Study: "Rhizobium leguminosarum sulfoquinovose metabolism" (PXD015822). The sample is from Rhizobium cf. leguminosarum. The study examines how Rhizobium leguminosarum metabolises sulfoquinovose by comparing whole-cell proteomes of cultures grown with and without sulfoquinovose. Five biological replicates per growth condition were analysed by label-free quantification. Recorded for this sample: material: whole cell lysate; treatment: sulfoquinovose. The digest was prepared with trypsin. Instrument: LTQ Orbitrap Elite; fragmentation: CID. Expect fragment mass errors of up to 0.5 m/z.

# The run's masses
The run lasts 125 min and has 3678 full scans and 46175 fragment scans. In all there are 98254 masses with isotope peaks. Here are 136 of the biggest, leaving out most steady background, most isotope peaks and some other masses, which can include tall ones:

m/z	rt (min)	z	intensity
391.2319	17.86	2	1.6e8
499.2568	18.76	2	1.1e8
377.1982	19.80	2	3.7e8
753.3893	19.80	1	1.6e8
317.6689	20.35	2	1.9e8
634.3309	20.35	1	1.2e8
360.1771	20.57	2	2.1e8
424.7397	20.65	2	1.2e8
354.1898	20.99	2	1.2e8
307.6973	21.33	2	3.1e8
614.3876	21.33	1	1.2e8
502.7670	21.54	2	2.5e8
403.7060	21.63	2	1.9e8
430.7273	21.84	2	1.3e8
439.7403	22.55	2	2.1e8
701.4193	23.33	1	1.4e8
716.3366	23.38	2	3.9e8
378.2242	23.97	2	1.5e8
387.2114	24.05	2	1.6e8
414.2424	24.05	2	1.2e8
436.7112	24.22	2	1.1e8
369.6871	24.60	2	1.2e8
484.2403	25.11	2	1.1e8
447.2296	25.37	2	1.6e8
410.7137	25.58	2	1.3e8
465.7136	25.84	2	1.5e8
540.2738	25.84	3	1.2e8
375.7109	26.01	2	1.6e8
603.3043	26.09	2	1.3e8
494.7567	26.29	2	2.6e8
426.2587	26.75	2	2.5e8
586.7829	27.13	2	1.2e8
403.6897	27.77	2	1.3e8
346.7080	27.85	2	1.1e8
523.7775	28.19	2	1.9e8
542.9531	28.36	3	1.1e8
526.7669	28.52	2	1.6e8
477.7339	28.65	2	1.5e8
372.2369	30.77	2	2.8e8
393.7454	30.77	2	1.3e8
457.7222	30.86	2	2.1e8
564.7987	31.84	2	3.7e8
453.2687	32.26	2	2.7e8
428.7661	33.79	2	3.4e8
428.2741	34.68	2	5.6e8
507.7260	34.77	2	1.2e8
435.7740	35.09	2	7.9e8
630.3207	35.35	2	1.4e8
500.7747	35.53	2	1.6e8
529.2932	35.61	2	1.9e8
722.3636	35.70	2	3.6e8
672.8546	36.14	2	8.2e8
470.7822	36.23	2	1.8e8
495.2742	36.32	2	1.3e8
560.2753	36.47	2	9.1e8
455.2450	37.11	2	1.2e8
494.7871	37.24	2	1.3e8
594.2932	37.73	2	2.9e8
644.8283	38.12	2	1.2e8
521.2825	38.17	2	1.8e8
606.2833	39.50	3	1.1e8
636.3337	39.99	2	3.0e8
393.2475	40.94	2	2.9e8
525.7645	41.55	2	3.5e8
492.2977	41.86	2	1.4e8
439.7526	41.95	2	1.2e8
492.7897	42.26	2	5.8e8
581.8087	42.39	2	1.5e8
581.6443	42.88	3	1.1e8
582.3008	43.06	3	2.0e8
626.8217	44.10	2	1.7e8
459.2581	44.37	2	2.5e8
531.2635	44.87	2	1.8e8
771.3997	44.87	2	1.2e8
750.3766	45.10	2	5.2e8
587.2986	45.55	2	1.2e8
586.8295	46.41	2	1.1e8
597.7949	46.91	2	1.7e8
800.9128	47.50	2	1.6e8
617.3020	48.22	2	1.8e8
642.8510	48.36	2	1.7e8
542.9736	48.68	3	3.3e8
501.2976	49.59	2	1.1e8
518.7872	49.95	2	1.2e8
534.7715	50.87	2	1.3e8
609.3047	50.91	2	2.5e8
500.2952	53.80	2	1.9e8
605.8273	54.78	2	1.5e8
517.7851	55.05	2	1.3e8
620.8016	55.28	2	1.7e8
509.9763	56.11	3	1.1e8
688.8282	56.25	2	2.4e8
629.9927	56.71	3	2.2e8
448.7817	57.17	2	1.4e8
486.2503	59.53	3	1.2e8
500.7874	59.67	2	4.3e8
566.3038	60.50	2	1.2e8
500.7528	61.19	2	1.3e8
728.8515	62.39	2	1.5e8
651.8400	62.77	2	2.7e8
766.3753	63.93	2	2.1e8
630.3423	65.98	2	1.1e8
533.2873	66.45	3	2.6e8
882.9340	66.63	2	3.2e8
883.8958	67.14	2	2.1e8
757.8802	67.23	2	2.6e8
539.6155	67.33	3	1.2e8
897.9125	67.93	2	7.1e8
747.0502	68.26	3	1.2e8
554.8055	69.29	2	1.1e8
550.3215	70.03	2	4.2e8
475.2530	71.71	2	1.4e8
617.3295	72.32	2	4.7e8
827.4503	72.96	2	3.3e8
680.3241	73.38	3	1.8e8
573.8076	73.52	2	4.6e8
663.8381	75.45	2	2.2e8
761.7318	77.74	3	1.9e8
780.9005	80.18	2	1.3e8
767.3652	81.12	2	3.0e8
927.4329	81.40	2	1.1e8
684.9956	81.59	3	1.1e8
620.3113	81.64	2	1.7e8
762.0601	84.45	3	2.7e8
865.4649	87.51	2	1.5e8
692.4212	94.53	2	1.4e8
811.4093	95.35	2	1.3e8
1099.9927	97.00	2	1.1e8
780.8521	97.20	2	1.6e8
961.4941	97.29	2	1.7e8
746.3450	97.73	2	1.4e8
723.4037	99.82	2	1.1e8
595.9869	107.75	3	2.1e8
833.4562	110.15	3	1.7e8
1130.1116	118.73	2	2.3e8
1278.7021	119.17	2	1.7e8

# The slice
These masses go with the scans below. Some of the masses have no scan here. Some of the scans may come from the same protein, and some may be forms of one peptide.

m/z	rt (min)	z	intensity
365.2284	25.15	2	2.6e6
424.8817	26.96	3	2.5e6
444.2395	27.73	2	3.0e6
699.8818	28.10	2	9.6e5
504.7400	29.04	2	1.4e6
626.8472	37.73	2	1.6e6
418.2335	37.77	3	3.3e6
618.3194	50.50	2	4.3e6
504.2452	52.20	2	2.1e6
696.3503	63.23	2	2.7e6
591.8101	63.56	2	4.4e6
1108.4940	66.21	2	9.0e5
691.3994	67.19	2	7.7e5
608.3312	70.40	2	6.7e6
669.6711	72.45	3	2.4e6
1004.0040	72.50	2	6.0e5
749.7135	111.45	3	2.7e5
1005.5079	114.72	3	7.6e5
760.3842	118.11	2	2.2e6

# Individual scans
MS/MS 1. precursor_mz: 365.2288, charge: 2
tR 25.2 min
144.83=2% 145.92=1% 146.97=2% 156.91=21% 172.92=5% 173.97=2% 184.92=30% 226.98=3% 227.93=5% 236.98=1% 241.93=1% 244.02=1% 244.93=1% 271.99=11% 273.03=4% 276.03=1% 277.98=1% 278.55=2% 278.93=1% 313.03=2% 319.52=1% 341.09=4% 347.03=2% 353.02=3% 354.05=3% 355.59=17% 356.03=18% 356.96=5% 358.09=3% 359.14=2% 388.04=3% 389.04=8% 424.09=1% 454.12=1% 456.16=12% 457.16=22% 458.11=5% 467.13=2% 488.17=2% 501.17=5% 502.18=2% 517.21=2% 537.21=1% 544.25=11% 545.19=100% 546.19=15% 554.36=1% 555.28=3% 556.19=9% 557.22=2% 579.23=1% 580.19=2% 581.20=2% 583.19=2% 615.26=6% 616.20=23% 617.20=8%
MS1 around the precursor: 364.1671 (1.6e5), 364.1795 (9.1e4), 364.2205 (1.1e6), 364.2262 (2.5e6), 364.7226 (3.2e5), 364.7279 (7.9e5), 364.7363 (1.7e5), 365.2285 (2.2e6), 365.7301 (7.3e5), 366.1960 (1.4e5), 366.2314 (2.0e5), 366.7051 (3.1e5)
Peaks accounted for: 389.04 -> y3; 488.17 -> y4; 545.19 -> y5; 616.20 -> y6; 184.92 -> b2; 341.09 -> b4; 156.91 -> a2; 356.03 -> p-H2O(2+); 546.19 -> y5 M+1; 617.20 -> y6 M+1
Best match: LAGVIEK (prob. 0.98)

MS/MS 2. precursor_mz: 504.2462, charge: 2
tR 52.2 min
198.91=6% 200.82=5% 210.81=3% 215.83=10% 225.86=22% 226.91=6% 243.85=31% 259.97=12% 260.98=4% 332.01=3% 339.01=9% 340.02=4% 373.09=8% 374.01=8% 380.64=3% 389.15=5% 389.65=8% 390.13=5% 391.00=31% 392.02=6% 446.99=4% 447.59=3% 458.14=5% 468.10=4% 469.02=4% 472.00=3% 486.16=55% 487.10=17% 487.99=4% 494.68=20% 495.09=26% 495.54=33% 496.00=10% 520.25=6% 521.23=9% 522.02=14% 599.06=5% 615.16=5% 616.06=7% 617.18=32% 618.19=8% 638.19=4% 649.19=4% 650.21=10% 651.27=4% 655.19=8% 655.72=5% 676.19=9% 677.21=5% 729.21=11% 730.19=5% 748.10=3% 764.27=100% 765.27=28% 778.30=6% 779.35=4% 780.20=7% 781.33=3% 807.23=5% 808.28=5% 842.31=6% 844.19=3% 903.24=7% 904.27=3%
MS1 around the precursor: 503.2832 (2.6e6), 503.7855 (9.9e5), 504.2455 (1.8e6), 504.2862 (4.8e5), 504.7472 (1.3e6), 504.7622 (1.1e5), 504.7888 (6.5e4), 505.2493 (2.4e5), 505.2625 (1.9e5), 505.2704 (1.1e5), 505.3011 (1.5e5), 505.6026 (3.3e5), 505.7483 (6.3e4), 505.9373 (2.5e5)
Peaks accounted for: 259.97 -> y2; 389.15 -> y3; 486.16 -> y4; 617.18 -> y5; 764.27 -> y6; 391.00 -> b3; 522.02 -> b4; 748.10 -> b6; 468.10 -> y4-H2O; 225.86 -> b2-H2O; 373.09 -> b3-H2O; 374.01 -> b3-NH3; 844.19 -> b7-NH3; 215.83 -> a2; 243.85 -> b2 or y4(2+); 495.54 -> p-H2O(2+); 392.02 -> b3 M+1; 487.10 -> y4 M+1; 618.19 -> y5 M+1; 765.27 -> y6 M+1
Best match: NEFMPELK (prob. 0.99)

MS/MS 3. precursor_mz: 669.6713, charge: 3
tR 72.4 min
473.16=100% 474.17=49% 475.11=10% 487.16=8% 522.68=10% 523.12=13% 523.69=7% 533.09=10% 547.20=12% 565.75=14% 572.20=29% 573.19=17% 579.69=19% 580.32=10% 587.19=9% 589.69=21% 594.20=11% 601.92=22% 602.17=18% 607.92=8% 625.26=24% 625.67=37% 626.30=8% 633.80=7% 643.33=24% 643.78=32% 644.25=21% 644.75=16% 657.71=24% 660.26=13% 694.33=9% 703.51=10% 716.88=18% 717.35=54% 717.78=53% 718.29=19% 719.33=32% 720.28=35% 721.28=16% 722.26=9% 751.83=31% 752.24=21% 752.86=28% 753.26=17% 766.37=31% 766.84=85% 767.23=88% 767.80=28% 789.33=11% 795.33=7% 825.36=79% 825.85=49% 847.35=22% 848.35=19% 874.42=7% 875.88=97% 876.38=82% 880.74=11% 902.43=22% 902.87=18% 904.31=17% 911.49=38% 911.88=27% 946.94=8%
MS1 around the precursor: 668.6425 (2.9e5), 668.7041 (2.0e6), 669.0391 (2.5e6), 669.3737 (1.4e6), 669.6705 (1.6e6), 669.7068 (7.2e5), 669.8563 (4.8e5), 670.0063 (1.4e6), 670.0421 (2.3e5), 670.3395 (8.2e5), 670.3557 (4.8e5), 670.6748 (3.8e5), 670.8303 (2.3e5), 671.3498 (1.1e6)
Peaks accounted for: 547.20 -> y5; 660.26 -> y6; 789.33 -> y7; 904.31 -> y8; 694.33 -> y12(2+); 751.83 -> y13(2+); 825.36 -> y14(2+); 875.88 -> y15(2+); 911.49 -> y16(2+); 946.94 -> y17(2+); 719.33 -> b8; 795.33 -> b15(2+); 880.74 -> b17(2+)
Best match: GGAATFDVDRIDEIEAVTK (prob. 0.99)

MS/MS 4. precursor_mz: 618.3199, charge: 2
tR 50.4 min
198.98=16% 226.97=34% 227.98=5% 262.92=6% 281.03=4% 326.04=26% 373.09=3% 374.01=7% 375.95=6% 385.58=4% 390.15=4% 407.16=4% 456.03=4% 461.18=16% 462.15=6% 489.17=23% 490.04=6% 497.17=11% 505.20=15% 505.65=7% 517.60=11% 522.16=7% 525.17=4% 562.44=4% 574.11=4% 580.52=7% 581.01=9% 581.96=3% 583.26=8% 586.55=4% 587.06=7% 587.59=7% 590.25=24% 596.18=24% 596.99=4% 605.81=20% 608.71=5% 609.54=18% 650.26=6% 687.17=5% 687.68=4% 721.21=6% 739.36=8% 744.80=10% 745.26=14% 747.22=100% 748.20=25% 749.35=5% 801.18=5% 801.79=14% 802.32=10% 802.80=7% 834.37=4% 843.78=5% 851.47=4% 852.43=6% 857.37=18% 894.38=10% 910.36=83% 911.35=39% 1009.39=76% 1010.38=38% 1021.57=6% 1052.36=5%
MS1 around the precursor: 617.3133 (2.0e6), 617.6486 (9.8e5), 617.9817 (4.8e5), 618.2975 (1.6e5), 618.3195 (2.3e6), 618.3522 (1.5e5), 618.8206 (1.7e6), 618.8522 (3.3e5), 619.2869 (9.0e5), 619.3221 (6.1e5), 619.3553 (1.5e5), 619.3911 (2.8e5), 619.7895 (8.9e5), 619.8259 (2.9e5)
Peaks accounted for: 407.16 -> y3; 650.26 -> y5; 747.22 -> y6; 910.36 -> y7; 1009.39 -> y8; 505.20 -> y8(2+); 226.97 -> b2; 326.04 -> b3; 489.17 -> b4; 390.15 -> y3-NH3; 198.98 -> a2; 461.18 -> a4; 609.54 -> p-H2O(2+); 490.04 -> b4 M+1; 748.20 -> y6 M+1; 911.35 -> y7 M+1; 1010.38 -> y8 M+1
Best match: LLVYPENMEK (prob. 0.99)

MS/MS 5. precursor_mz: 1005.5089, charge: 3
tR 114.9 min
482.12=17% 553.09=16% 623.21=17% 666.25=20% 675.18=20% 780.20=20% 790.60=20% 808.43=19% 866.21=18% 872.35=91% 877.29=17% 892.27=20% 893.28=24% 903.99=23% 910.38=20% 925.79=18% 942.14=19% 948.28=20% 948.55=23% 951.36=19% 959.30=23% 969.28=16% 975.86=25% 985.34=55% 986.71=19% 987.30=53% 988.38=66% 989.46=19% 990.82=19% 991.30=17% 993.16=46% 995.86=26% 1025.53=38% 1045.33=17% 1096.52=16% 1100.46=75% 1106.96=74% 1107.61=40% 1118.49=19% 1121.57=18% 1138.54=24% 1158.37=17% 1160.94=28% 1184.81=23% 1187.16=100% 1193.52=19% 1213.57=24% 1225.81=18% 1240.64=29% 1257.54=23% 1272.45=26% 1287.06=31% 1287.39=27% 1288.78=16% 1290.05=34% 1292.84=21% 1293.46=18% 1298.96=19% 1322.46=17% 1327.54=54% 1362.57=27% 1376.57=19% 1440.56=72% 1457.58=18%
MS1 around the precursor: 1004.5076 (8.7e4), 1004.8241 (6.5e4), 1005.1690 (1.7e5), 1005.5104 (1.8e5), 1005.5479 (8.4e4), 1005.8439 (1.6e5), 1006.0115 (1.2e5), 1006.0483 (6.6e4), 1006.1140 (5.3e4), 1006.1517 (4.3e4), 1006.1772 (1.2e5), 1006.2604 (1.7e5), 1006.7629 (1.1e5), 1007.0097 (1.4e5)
Peaks accounted for: nothing assigned
Best match: unassigned

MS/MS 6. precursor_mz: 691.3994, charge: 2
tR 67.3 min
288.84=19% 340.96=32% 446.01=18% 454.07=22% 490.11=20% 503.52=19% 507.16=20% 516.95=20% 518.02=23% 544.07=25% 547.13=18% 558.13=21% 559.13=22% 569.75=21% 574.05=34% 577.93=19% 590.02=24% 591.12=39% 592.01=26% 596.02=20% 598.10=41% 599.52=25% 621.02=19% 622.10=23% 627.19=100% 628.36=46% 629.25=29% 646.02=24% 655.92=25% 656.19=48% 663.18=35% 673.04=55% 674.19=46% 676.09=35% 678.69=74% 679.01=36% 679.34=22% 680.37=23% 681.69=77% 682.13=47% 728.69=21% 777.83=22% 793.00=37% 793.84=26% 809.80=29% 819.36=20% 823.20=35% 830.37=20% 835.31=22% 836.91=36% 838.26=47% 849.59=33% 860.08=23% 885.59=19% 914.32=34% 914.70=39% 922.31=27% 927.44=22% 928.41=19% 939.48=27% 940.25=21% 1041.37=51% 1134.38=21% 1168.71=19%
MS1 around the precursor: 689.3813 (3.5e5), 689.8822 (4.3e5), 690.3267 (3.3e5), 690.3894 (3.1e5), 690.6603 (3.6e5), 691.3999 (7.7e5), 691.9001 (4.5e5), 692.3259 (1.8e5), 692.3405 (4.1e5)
Peaks accounted for: 340.96 -> y3; 454.07 -> y4; 838.26 -> y8; 939.48 -> y9; 591.12 -> y11(2+); 544.07 -> b5; 1041.37 -> b10; 922.31 -> y9-NH3; 682.13 -> p-H2O(2+)
Best match: SLIETGEVVLPPK (prob. 0.25) or other (prob. 0.75)

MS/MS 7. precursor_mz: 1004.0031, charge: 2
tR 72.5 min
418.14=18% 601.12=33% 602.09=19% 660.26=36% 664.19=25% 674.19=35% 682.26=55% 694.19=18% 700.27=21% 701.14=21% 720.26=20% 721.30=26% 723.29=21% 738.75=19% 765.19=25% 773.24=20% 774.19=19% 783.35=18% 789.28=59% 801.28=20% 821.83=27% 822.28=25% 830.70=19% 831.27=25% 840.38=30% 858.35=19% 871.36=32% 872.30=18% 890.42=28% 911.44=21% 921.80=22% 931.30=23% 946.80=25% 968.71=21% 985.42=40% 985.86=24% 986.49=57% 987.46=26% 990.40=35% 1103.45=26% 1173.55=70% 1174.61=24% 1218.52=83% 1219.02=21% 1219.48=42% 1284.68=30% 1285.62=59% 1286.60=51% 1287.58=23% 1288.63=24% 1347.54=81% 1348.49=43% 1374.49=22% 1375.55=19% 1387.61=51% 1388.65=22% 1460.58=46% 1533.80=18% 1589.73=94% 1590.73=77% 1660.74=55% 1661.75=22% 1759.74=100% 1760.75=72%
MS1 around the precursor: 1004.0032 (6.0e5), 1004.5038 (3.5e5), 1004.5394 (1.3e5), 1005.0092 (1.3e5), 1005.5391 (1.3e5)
The same neutral mass as scan 3, at another charge and at about the same time. Recurring here: that scan's y6, y7, y12(2+), y16(2+) and y17(2+).
Peaks accounted for: 418.14 -> y4; 660.26 -> y6; 789.28 -> y7; 1173.55 -> y10; 1288.63 -> y11; 1387.61 -> y12; 694.19 -> y12(2+); 911.44 -> y16(2+); 946.80 -> y17(2+); 990.40 -> b10; 1103.45 -> b11; 1218.52 -> b12; 1347.54 -> b13; 674.19 -> b13(2+); 1460.58 -> b14; 1589.73 -> b15; 1660.74 -> b16; 1759.74 -> b17; 701.14 -> b8-H2O; 1174.61 -> y10 M+1; 1348.49 -> b13 M+1; 1388.65 -> y12 M+1; 1590.73 -> b15 M+1; 1661.75 -> b16 M+1; 1760.75 -> b17 M+1
Best match: GGAATFDVDRIDEIEAVTK (prob. 0.99)

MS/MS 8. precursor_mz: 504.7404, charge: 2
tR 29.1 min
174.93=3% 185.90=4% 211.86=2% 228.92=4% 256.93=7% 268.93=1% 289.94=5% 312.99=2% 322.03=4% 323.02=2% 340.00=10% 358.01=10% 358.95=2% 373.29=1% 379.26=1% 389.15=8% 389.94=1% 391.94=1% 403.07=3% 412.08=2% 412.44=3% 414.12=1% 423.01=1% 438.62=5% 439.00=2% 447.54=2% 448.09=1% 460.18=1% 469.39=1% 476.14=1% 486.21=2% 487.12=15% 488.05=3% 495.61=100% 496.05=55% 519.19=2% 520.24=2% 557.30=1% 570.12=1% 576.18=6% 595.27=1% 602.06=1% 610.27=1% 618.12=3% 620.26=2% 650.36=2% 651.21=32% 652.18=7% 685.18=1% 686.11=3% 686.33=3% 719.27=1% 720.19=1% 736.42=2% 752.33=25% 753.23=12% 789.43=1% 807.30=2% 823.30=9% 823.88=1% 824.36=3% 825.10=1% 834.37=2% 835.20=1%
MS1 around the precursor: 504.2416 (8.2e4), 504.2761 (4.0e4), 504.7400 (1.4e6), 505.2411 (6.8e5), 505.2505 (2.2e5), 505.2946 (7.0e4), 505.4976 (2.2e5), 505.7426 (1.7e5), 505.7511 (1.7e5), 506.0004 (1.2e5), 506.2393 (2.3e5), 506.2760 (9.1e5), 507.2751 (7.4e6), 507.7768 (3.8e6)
Relative to scan 7, the neutral mass is about 998.53 Da lighter. Shifted by that mass, divided by the ion's charge: that scan's y10 to 174.93 (y1 here), y11 to 289.94 (y2 here), y12 to 389.15 (y3 here), y16(2+) to 412.08 (y7(2+) here).
Peaks accounted for: 174.93 -> y1; 289.94 -> y2; 389.15 -> y3; 651.21 -> y5; 752.33 -> y6; 823.30 -> y7; 412.08 -> y7(2+); 185.90 -> b3; 256.93 -> b4; 358.01 -> b5; 340.00 -> b5-H2O; 228.92 -> a4; 487.12 -> b6-H2O or y4-NH3; 495.61 -> p-H2O(2+); 358.95 -> b5 M+1; 652.18 -> y5 M+1; 753.23 -> y6 M+1
Best match: GGAATFDVDR (prob. 0.99)

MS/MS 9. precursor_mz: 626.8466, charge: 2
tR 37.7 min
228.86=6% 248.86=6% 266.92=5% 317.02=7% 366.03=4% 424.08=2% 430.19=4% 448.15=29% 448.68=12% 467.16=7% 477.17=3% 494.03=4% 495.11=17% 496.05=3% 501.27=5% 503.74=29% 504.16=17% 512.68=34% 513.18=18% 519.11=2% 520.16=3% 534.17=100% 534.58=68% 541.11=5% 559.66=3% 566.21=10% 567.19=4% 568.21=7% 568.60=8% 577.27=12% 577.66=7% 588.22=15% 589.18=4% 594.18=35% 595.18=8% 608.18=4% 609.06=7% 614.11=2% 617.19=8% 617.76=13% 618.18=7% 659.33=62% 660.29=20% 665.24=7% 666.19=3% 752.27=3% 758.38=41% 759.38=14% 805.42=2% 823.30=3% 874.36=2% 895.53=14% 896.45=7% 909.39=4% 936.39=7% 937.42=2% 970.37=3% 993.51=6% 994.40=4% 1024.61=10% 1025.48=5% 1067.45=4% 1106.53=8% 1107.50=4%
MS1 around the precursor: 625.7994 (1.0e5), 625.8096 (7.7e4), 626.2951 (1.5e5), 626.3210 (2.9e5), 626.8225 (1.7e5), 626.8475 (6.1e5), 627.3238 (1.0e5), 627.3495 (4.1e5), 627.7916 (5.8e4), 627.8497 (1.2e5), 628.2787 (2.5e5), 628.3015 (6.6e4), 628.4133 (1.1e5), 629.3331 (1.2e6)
Peaks accounted for: 317.02 -> y3; 430.19 -> y4; 501.27 -> y5; 588.22 -> y6; 659.33 -> y7; 758.38 -> y8; 895.53 -> y9; 448.15 -> y9(2+); 1024.61 -> y10; 512.68 -> y10(2+); 577.27 -> y11(2+); 495.11 -> b4; 594.18 -> b5; 665.24 -> b6; 752.27 -> b7; 823.30 -> b8; 936.39 -> b9; 993.51 -> b10; 1106.53 -> b11; 503.74 -> y10-H2O(2+); 477.17 -> b4-H2O; 467.16 -> a4; 566.21 -> a5; 617.76 -> p-H2O(2+); 496.05 -> b4 M+1; 589.18 -> y6 M+1; 595.18 -> b5 M+1; 660.29 -> y7 M+1; 666.19 -> b6 M+1; 759.38 -> y8 M+1; 896.45 -> y9 M+1; 937.42 -> b9 M+1; 994.40 -> b10 M+1; 1025.48 -> y10 M+1; 1107.50 -> b11 M+1
Best match: VEEHVASALGLK (prob. 0.99)

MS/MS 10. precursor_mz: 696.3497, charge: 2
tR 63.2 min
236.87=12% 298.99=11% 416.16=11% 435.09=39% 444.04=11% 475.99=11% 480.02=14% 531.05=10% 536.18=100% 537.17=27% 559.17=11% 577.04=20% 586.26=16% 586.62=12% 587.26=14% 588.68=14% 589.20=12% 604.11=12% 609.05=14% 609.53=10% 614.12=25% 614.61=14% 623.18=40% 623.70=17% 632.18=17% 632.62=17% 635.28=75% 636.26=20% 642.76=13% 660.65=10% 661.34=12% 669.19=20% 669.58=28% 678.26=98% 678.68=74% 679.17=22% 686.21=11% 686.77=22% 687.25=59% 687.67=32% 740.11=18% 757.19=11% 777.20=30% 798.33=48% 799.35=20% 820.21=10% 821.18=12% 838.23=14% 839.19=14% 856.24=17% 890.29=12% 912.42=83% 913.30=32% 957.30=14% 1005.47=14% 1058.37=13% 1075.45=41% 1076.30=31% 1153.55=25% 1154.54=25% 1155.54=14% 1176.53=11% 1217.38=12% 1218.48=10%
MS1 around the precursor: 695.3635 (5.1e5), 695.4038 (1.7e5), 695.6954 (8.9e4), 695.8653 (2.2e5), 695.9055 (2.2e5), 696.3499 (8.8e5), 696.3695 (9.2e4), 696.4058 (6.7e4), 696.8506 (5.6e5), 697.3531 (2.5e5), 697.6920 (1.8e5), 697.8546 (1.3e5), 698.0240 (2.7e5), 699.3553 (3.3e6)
Peaks accounted for: 435.09 -> y3; 536.18 -> y4; 635.28 -> y5; 798.33 -> y6; 912.42 -> y7; 1075.45 -> y8; 1176.53 -> y9; 588.68 -> y9(2+); 632.18 -> y10(2+); 480.02 -> b5; 757.19 -> b7; 856.24 -> b8; 957.30 -> b9; 1217.38 -> b11; 298.99 -> b4-H2O; 577.04 -> b6-NH3; 740.11 -> b7-NH3; 838.23 -> b8-H2O; 687.25 -> p-H2O(2+); 537.17 -> y4 M+1; 636.26 -> y5 M+1; 799.35 -> y6 M+1; 913.30 -> y7 M+1; 1076.30 -> y8 M+1; 1218.48 -> b11 M+1
Best match: AGSTYNYVTFIR (prob. 0.99)

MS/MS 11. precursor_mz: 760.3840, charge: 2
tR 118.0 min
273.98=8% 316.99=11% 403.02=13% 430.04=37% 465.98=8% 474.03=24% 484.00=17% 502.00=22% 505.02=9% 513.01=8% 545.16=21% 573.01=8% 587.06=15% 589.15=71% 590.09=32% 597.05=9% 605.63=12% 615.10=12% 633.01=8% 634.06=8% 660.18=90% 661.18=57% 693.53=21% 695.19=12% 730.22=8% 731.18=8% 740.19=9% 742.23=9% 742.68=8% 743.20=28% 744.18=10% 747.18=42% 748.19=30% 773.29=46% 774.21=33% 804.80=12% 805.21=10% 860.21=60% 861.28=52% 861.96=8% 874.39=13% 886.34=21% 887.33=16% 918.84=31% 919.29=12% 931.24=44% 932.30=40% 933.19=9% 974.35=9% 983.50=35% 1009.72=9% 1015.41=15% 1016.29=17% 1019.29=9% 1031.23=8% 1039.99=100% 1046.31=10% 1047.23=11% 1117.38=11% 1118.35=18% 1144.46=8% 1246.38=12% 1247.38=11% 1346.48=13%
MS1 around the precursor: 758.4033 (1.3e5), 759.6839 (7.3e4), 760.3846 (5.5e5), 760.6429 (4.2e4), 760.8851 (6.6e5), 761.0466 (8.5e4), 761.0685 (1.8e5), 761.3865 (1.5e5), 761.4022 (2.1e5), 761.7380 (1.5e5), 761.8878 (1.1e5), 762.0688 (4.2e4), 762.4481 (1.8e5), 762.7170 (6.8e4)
Peaks accounted for: 273.98 -> y2; 403.02 -> y3; 474.03 -> y4; 589.15 -> y5; 660.18 -> y6; 773.29 -> y7; 886.34 -> y8; 1015.41 -> y9; 1144.46 -> y10; 573.01 -> y10(2+); 505.02 -> b4; 747.18 -> b6; 860.21 -> b7; 931.24 -> b8; 1046.31 -> b9; 1117.38 -> b10; 1246.38 -> b11; 730.22 -> b6-NH3; 590.09 -> y5 M+1; 1247.38 -> b11 M+1
Best match: DFLEELLADAEVR (prob. 0.99)

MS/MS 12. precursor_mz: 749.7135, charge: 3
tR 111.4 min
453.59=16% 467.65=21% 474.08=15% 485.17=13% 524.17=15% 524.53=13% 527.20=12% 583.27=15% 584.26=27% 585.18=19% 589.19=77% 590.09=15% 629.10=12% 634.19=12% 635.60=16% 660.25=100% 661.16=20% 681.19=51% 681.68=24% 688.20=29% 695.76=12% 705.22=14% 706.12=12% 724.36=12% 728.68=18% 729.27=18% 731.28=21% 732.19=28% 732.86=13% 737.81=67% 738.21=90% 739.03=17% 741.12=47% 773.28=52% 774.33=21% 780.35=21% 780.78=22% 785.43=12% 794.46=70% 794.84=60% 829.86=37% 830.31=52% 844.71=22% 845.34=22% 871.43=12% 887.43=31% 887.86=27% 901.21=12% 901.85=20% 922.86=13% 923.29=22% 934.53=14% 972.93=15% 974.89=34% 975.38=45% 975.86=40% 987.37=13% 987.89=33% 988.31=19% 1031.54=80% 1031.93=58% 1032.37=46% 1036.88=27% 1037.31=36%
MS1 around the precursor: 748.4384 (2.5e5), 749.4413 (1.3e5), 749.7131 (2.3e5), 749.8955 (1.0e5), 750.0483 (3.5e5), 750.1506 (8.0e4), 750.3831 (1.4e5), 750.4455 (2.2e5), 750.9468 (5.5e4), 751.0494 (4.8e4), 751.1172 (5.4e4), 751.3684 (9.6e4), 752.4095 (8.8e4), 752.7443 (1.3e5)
Relative to scan 11, this peptide measures about 727.37 Da heavier. Recurring here: scan 11's y4, y5, y6 and y7.
Peaks accounted for: 474.08 -> y4; 589.19 -> y5; 660.25 -> y6; 773.28 -> y7; 681.19 -> b11(2+); 738.21 -> b12(2+); 794.46 -> b13(2+); 830.31 -> b14(2+); 887.43 -> b15(2+); 922.86 -> b16(2+); 987.89 -> b17(2+); 1037.31 -> b18(2+); 590.09 -> y5 M+1; 661.16 -> y6 M+1; 774.33 -> y7 M+1
Best match: VWEQGKDFLEELLADAEVR (prob. 0.99)

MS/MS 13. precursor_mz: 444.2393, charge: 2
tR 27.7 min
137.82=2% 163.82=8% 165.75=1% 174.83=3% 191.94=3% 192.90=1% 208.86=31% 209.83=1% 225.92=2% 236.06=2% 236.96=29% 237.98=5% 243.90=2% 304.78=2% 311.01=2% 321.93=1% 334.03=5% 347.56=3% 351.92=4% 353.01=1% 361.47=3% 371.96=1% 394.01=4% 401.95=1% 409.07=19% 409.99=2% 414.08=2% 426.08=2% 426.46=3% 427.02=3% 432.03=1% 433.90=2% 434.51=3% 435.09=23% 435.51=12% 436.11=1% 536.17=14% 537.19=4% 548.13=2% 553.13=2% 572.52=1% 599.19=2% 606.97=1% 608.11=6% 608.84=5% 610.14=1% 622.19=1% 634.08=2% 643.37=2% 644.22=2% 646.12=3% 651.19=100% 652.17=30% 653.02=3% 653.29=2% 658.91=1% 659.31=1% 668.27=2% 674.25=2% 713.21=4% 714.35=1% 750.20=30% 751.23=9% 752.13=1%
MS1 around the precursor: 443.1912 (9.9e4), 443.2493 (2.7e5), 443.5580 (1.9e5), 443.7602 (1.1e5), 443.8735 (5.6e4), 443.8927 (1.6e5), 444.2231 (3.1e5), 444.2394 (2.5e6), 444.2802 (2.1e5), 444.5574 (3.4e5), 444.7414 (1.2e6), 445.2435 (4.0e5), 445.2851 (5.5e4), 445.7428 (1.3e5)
Peaks accounted for: 174.83 -> y1; 536.17 -> y4; 651.19 -> y5; 750.20 -> y6; 236.96 -> b2; 351.92 -> b3; 713.21 -> b6; 634.08 -> y5-NH3; 334.03 -> b3-H2O; 208.86 -> a2; 353.01 -> b3 M+1; 537.19 -> y4 M+1; 652.17 -> y5 M+1; 714.35 -> b6 M+1; 751.23 -> y6 M+1
Best match: HVDTIFR (prob. 0.99)

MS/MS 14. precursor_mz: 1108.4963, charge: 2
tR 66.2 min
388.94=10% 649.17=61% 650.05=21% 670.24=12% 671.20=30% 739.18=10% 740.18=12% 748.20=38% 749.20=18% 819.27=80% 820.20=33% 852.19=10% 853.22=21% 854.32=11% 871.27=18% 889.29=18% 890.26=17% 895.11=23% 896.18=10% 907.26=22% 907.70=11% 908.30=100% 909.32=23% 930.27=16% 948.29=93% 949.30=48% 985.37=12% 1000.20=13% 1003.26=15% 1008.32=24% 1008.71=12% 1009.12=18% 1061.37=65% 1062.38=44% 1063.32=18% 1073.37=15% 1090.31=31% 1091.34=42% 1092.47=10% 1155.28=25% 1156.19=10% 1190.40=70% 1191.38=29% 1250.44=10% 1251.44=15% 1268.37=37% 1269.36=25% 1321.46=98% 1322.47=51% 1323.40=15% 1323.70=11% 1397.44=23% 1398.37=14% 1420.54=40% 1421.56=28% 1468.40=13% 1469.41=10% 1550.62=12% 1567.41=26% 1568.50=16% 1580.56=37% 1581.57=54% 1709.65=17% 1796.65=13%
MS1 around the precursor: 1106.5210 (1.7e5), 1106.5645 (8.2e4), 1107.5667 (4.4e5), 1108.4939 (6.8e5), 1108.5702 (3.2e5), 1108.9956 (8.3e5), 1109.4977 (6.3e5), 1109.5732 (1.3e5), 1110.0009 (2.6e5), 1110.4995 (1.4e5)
Peaks accounted for: 649.17 -> y6; 748.20 -> y7; 819.27 -> y8; 948.29 -> y9; 1061.37 -> y10; 1190.40 -> y11; 1321.46 -> y12; 1420.54 -> y13; 1580.56 -> y14; 1073.37 -> y19(2+); 895.11 -> b8; 1155.28 -> b10; 1268.37 -> b11; 1397.44 -> b12; 1468.40 -> b13; 1567.41 -> b14; 1796.65 -> b16; 930.27 -> y9-H2O; 889.29 -> y16-H2O(2+); 1250.44 -> b11-H2O; 1251.44 -> b11-NH3; 1008.32 -> b9-H2O or y18(2+); 650.05 -> y6 M+1; 749.20 -> y7 M+1; 820.20 -> y8 M+1; 896.18 -> b8 M+1; 949.30 -> y9 M+1; 1062.38 -> y10 M+1; 1156.19 -> b10 M+1; 1191.38 -> y11 M+1; 1269.36 -> b11 M+1; 1322.47 -> y12 M+1; 1398.37 -> b12 M+1; 1421.56 -> y13 M+1; 1469.41 -> b13 M+1; 1568.50 -> b14 M+1
Best match: AEGYSQC[Carbamidomethyl]VMEIEAVNDTATK (prob. 0.99)

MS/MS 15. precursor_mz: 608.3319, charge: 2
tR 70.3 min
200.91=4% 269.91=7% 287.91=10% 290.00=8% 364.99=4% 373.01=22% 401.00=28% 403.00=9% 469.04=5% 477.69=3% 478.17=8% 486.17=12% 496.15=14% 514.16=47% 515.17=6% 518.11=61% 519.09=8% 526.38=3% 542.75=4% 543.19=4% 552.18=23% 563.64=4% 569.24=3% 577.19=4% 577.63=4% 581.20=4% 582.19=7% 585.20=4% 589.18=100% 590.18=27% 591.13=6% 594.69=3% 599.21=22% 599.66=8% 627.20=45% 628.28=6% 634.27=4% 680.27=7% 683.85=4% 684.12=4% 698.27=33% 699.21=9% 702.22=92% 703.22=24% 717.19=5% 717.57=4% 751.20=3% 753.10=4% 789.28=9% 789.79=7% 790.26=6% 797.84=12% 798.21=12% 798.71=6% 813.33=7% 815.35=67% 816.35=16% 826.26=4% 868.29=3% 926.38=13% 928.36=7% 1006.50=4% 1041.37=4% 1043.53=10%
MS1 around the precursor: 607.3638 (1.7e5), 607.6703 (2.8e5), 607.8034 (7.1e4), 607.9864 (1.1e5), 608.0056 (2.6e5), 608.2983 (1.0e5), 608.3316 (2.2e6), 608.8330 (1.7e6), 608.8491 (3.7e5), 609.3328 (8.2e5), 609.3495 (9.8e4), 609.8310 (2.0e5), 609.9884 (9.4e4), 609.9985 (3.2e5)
Peaks accounted for: 290.00 -> y2; 403.00 -> y3; 518.11 -> y4; 589.18 -> y5; 702.22 -> y6; 815.35 -> y7; 928.36 -> y8; 1043.53 -> y9; 287.91 -> b3; 401.00 -> b4; 514.16 -> b5; 627.20 -> b6; 698.27 -> b7; 813.33 -> b8; 926.38 -> b9; 1041.37 -> b10; 798.21 -> y7-NH3; 269.91 -> b3-H2O; 496.15 -> b5-H2O; 680.27 -> b7-H2O; 373.01 -> a4; 486.17 -> a5; 599.21 -> p-H2O(2+); 515.17 -> b5 M+1; 519.09 -> y4 M+1; 590.18 -> y5 M+1; 628.28 -> b6 M+1; 699.21 -> b7 M+1; 703.22 -> y6 M+1; 816.35 -> y7 M+1
Best match: ATDILIADIDR (prob. 0.25) or ATDLLLADIDR (prob. 0.25) or ATDILLADIDR (prob. 0.25) or ATDILIADLDR (prob. 0.25)
I/L variants: identical fragment masses.

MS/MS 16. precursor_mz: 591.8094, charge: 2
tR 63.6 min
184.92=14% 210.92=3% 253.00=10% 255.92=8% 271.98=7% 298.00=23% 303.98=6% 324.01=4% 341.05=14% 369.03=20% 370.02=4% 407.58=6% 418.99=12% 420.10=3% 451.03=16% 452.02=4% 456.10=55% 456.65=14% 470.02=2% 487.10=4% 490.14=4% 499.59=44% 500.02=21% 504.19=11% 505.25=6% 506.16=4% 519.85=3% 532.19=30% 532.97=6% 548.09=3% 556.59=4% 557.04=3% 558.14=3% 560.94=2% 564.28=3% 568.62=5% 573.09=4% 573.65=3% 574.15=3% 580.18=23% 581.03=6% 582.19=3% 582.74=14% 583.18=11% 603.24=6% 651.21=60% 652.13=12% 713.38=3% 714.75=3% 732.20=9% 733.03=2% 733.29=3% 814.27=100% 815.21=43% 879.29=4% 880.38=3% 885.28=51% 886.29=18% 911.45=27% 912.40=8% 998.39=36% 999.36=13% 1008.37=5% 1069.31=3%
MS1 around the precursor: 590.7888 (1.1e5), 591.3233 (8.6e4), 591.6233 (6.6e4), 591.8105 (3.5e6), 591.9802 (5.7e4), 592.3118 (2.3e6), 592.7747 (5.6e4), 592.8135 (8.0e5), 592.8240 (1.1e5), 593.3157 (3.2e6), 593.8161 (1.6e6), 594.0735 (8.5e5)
Peaks accounted for: 303.98 -> y2; 451.03 -> y3; 580.18 -> y4; 651.21 -> y5; 814.27 -> y6; 407.58 -> y6(2+); 885.28 -> y7; 998.39 -> y8; 499.59 -> y8(2+); 184.92 -> b2; 298.00 -> b3; 369.03 -> b4; 532.19 -> b5; 603.24 -> b6; 732.20 -> b7; 879.29 -> b8; 1008.37 -> b9; 341.05 -> a4; 504.19 -> a5; 582.74 -> p-H2O(2+); 370.02 -> b4 M+1; 452.02 -> y3 M+1; 581.03 -> y4 M+1; 652.13 -> y5 M+1; 733.03 -> b7 M+1; 815.21 -> y6 M+1; 880.38 -> b8 M+1; 886.29 -> y7 M+1; 999.36 -> y8 M+1
Best match: LALAYAEFER (prob. 0.99)

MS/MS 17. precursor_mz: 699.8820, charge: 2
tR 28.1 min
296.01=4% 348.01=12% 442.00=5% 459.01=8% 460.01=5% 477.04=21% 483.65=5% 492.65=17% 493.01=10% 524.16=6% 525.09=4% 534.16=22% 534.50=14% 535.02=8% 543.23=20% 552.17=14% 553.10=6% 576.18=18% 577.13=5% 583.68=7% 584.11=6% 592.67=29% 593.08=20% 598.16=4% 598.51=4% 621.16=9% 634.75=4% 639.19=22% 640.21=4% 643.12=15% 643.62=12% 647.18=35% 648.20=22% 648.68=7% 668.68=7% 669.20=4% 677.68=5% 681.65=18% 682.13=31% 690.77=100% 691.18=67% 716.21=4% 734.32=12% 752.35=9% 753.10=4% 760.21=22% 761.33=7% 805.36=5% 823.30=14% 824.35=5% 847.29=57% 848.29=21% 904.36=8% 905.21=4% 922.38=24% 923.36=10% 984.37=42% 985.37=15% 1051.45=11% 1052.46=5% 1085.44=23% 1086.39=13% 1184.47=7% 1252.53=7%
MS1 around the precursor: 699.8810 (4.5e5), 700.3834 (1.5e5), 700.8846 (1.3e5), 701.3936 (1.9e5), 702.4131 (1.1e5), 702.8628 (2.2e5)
Peaks accounted for: 348.01 -> y3; 477.04 -> y4; 576.18 -> y5; 647.18 -> y6; 760.21 -> y7; 847.29 -> y8; 984.37 -> y9; 492.65 -> y9(2+); 1085.44 -> y10; 543.23 -> y10(2+); 1184.47 -> y11; 592.67 -> y11(2+); 643.12 -> y12(2+); 552.17 -> b5; 639.19 -> b6; 752.35 -> b7; 823.30 -> b8; 922.38 -> b9; 1051.45 -> b10; 1252.53 -> b12; 459.01 -> y4-H2O; 483.65 -> y9-H2O(2+); 296.01 -> b3-H2O; 534.16 -> b5-H2O; 621.16 -> b6-H2O; 734.32 -> b7-H2O; 805.36 -> b8-H2O; 904.36 -> b9-H2O; 524.16 -> a5; 690.77 -> p-H2O(2+); 553.10 -> b5 M+1; 577.13 -> y5 M+1; 640.21 -> b6 M+1; 761.33 -> y7 M+1; 824.35 -> b8 M+1; 848.29 -> y8 M+1; 905.21 -> b9-H2O M+1; 923.36 -> b9 M+1; 985.37 -> y9 M+1; 1052.46 -> b10 M+1; 1086.39 -> y10 M+1
Best match: LTVTHSIAVENSK (prob. 0.99)

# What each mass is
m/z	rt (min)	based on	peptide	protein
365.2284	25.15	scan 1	LAGVIEK	Adenylosuccinate lyase (A0A154IB95)
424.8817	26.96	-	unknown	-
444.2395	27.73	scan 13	HVDTIFR	Adenylosuccinate lyase (A0A154IB95)
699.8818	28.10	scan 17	LTVTHSIAVENSK	ATPase (A0A179BTE4)
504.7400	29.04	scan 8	GGAATFDVDR	Adenylosuccinate lyase (A0A154IB95)
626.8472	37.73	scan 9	VEEHVASALGLK	a variant or close relative of Adenylosuccinate lyase (A0A154IB95)
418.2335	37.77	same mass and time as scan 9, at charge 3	VEEHVASALGLK	a variant or close relative of Adenylosuccinate lyase (A0A154IB95)
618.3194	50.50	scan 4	LLVYPENMEK	Adenylosuccinate lyase (A0A154IB95)
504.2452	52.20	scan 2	NEFMPELK	ATPase (A0A179BTE4)
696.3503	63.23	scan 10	AGSTYNYVTFIR	ATPase (A0A179BTE4)
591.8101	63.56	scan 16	LALAYAEFER	Adenylosuccinate lyase (A0A154IB95)
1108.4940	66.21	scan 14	AEGYSQC[Carbamidomethyl]VMEIEAVNDTATK	ATPase (A0A179BTE4)
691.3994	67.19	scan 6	SLIETGEVVLPPK (only a guess)	ATPase (A0A179BTE4), if the peptide is right
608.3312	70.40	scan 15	ATDILIADIDR (I or L uncertain)	Adenylosuccinate lyase (A0A154IB95)
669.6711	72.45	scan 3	GGAATFDVDRIDEIEAVTK	Adenylosuccinate lyase (A0A154IB95)
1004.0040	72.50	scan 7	GGAATFDVDRIDEIEAVTK	Adenylosuccinate lyase (A0A154IB95)
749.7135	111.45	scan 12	VWEQGKDFLEELLADAEVR	Adenylosuccinate lyase (A0A154IB95)
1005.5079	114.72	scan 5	unknown	-
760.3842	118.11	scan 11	DFLEELLADAEVR	Adenylosuccinate lyase (A0A154IB95)

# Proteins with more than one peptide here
- Scans 1, 3, 4, 7, 8, 9, 11, 12, 13, 15 and 16: 10 peptides of Adenylosuccinate lyase (A4A59_30580, A0A154IB95, Rhizobium leguminosarum) or of its close relatives.
- Scans 2, 10, 14 and 17: 4 peptides of ATPase (A4U53_21750, A0A179BTE4, Rhizobium leguminosarum). These scans cover residues 2-13 and 78-118 of its 149 residues. Scan 6 may belong here too.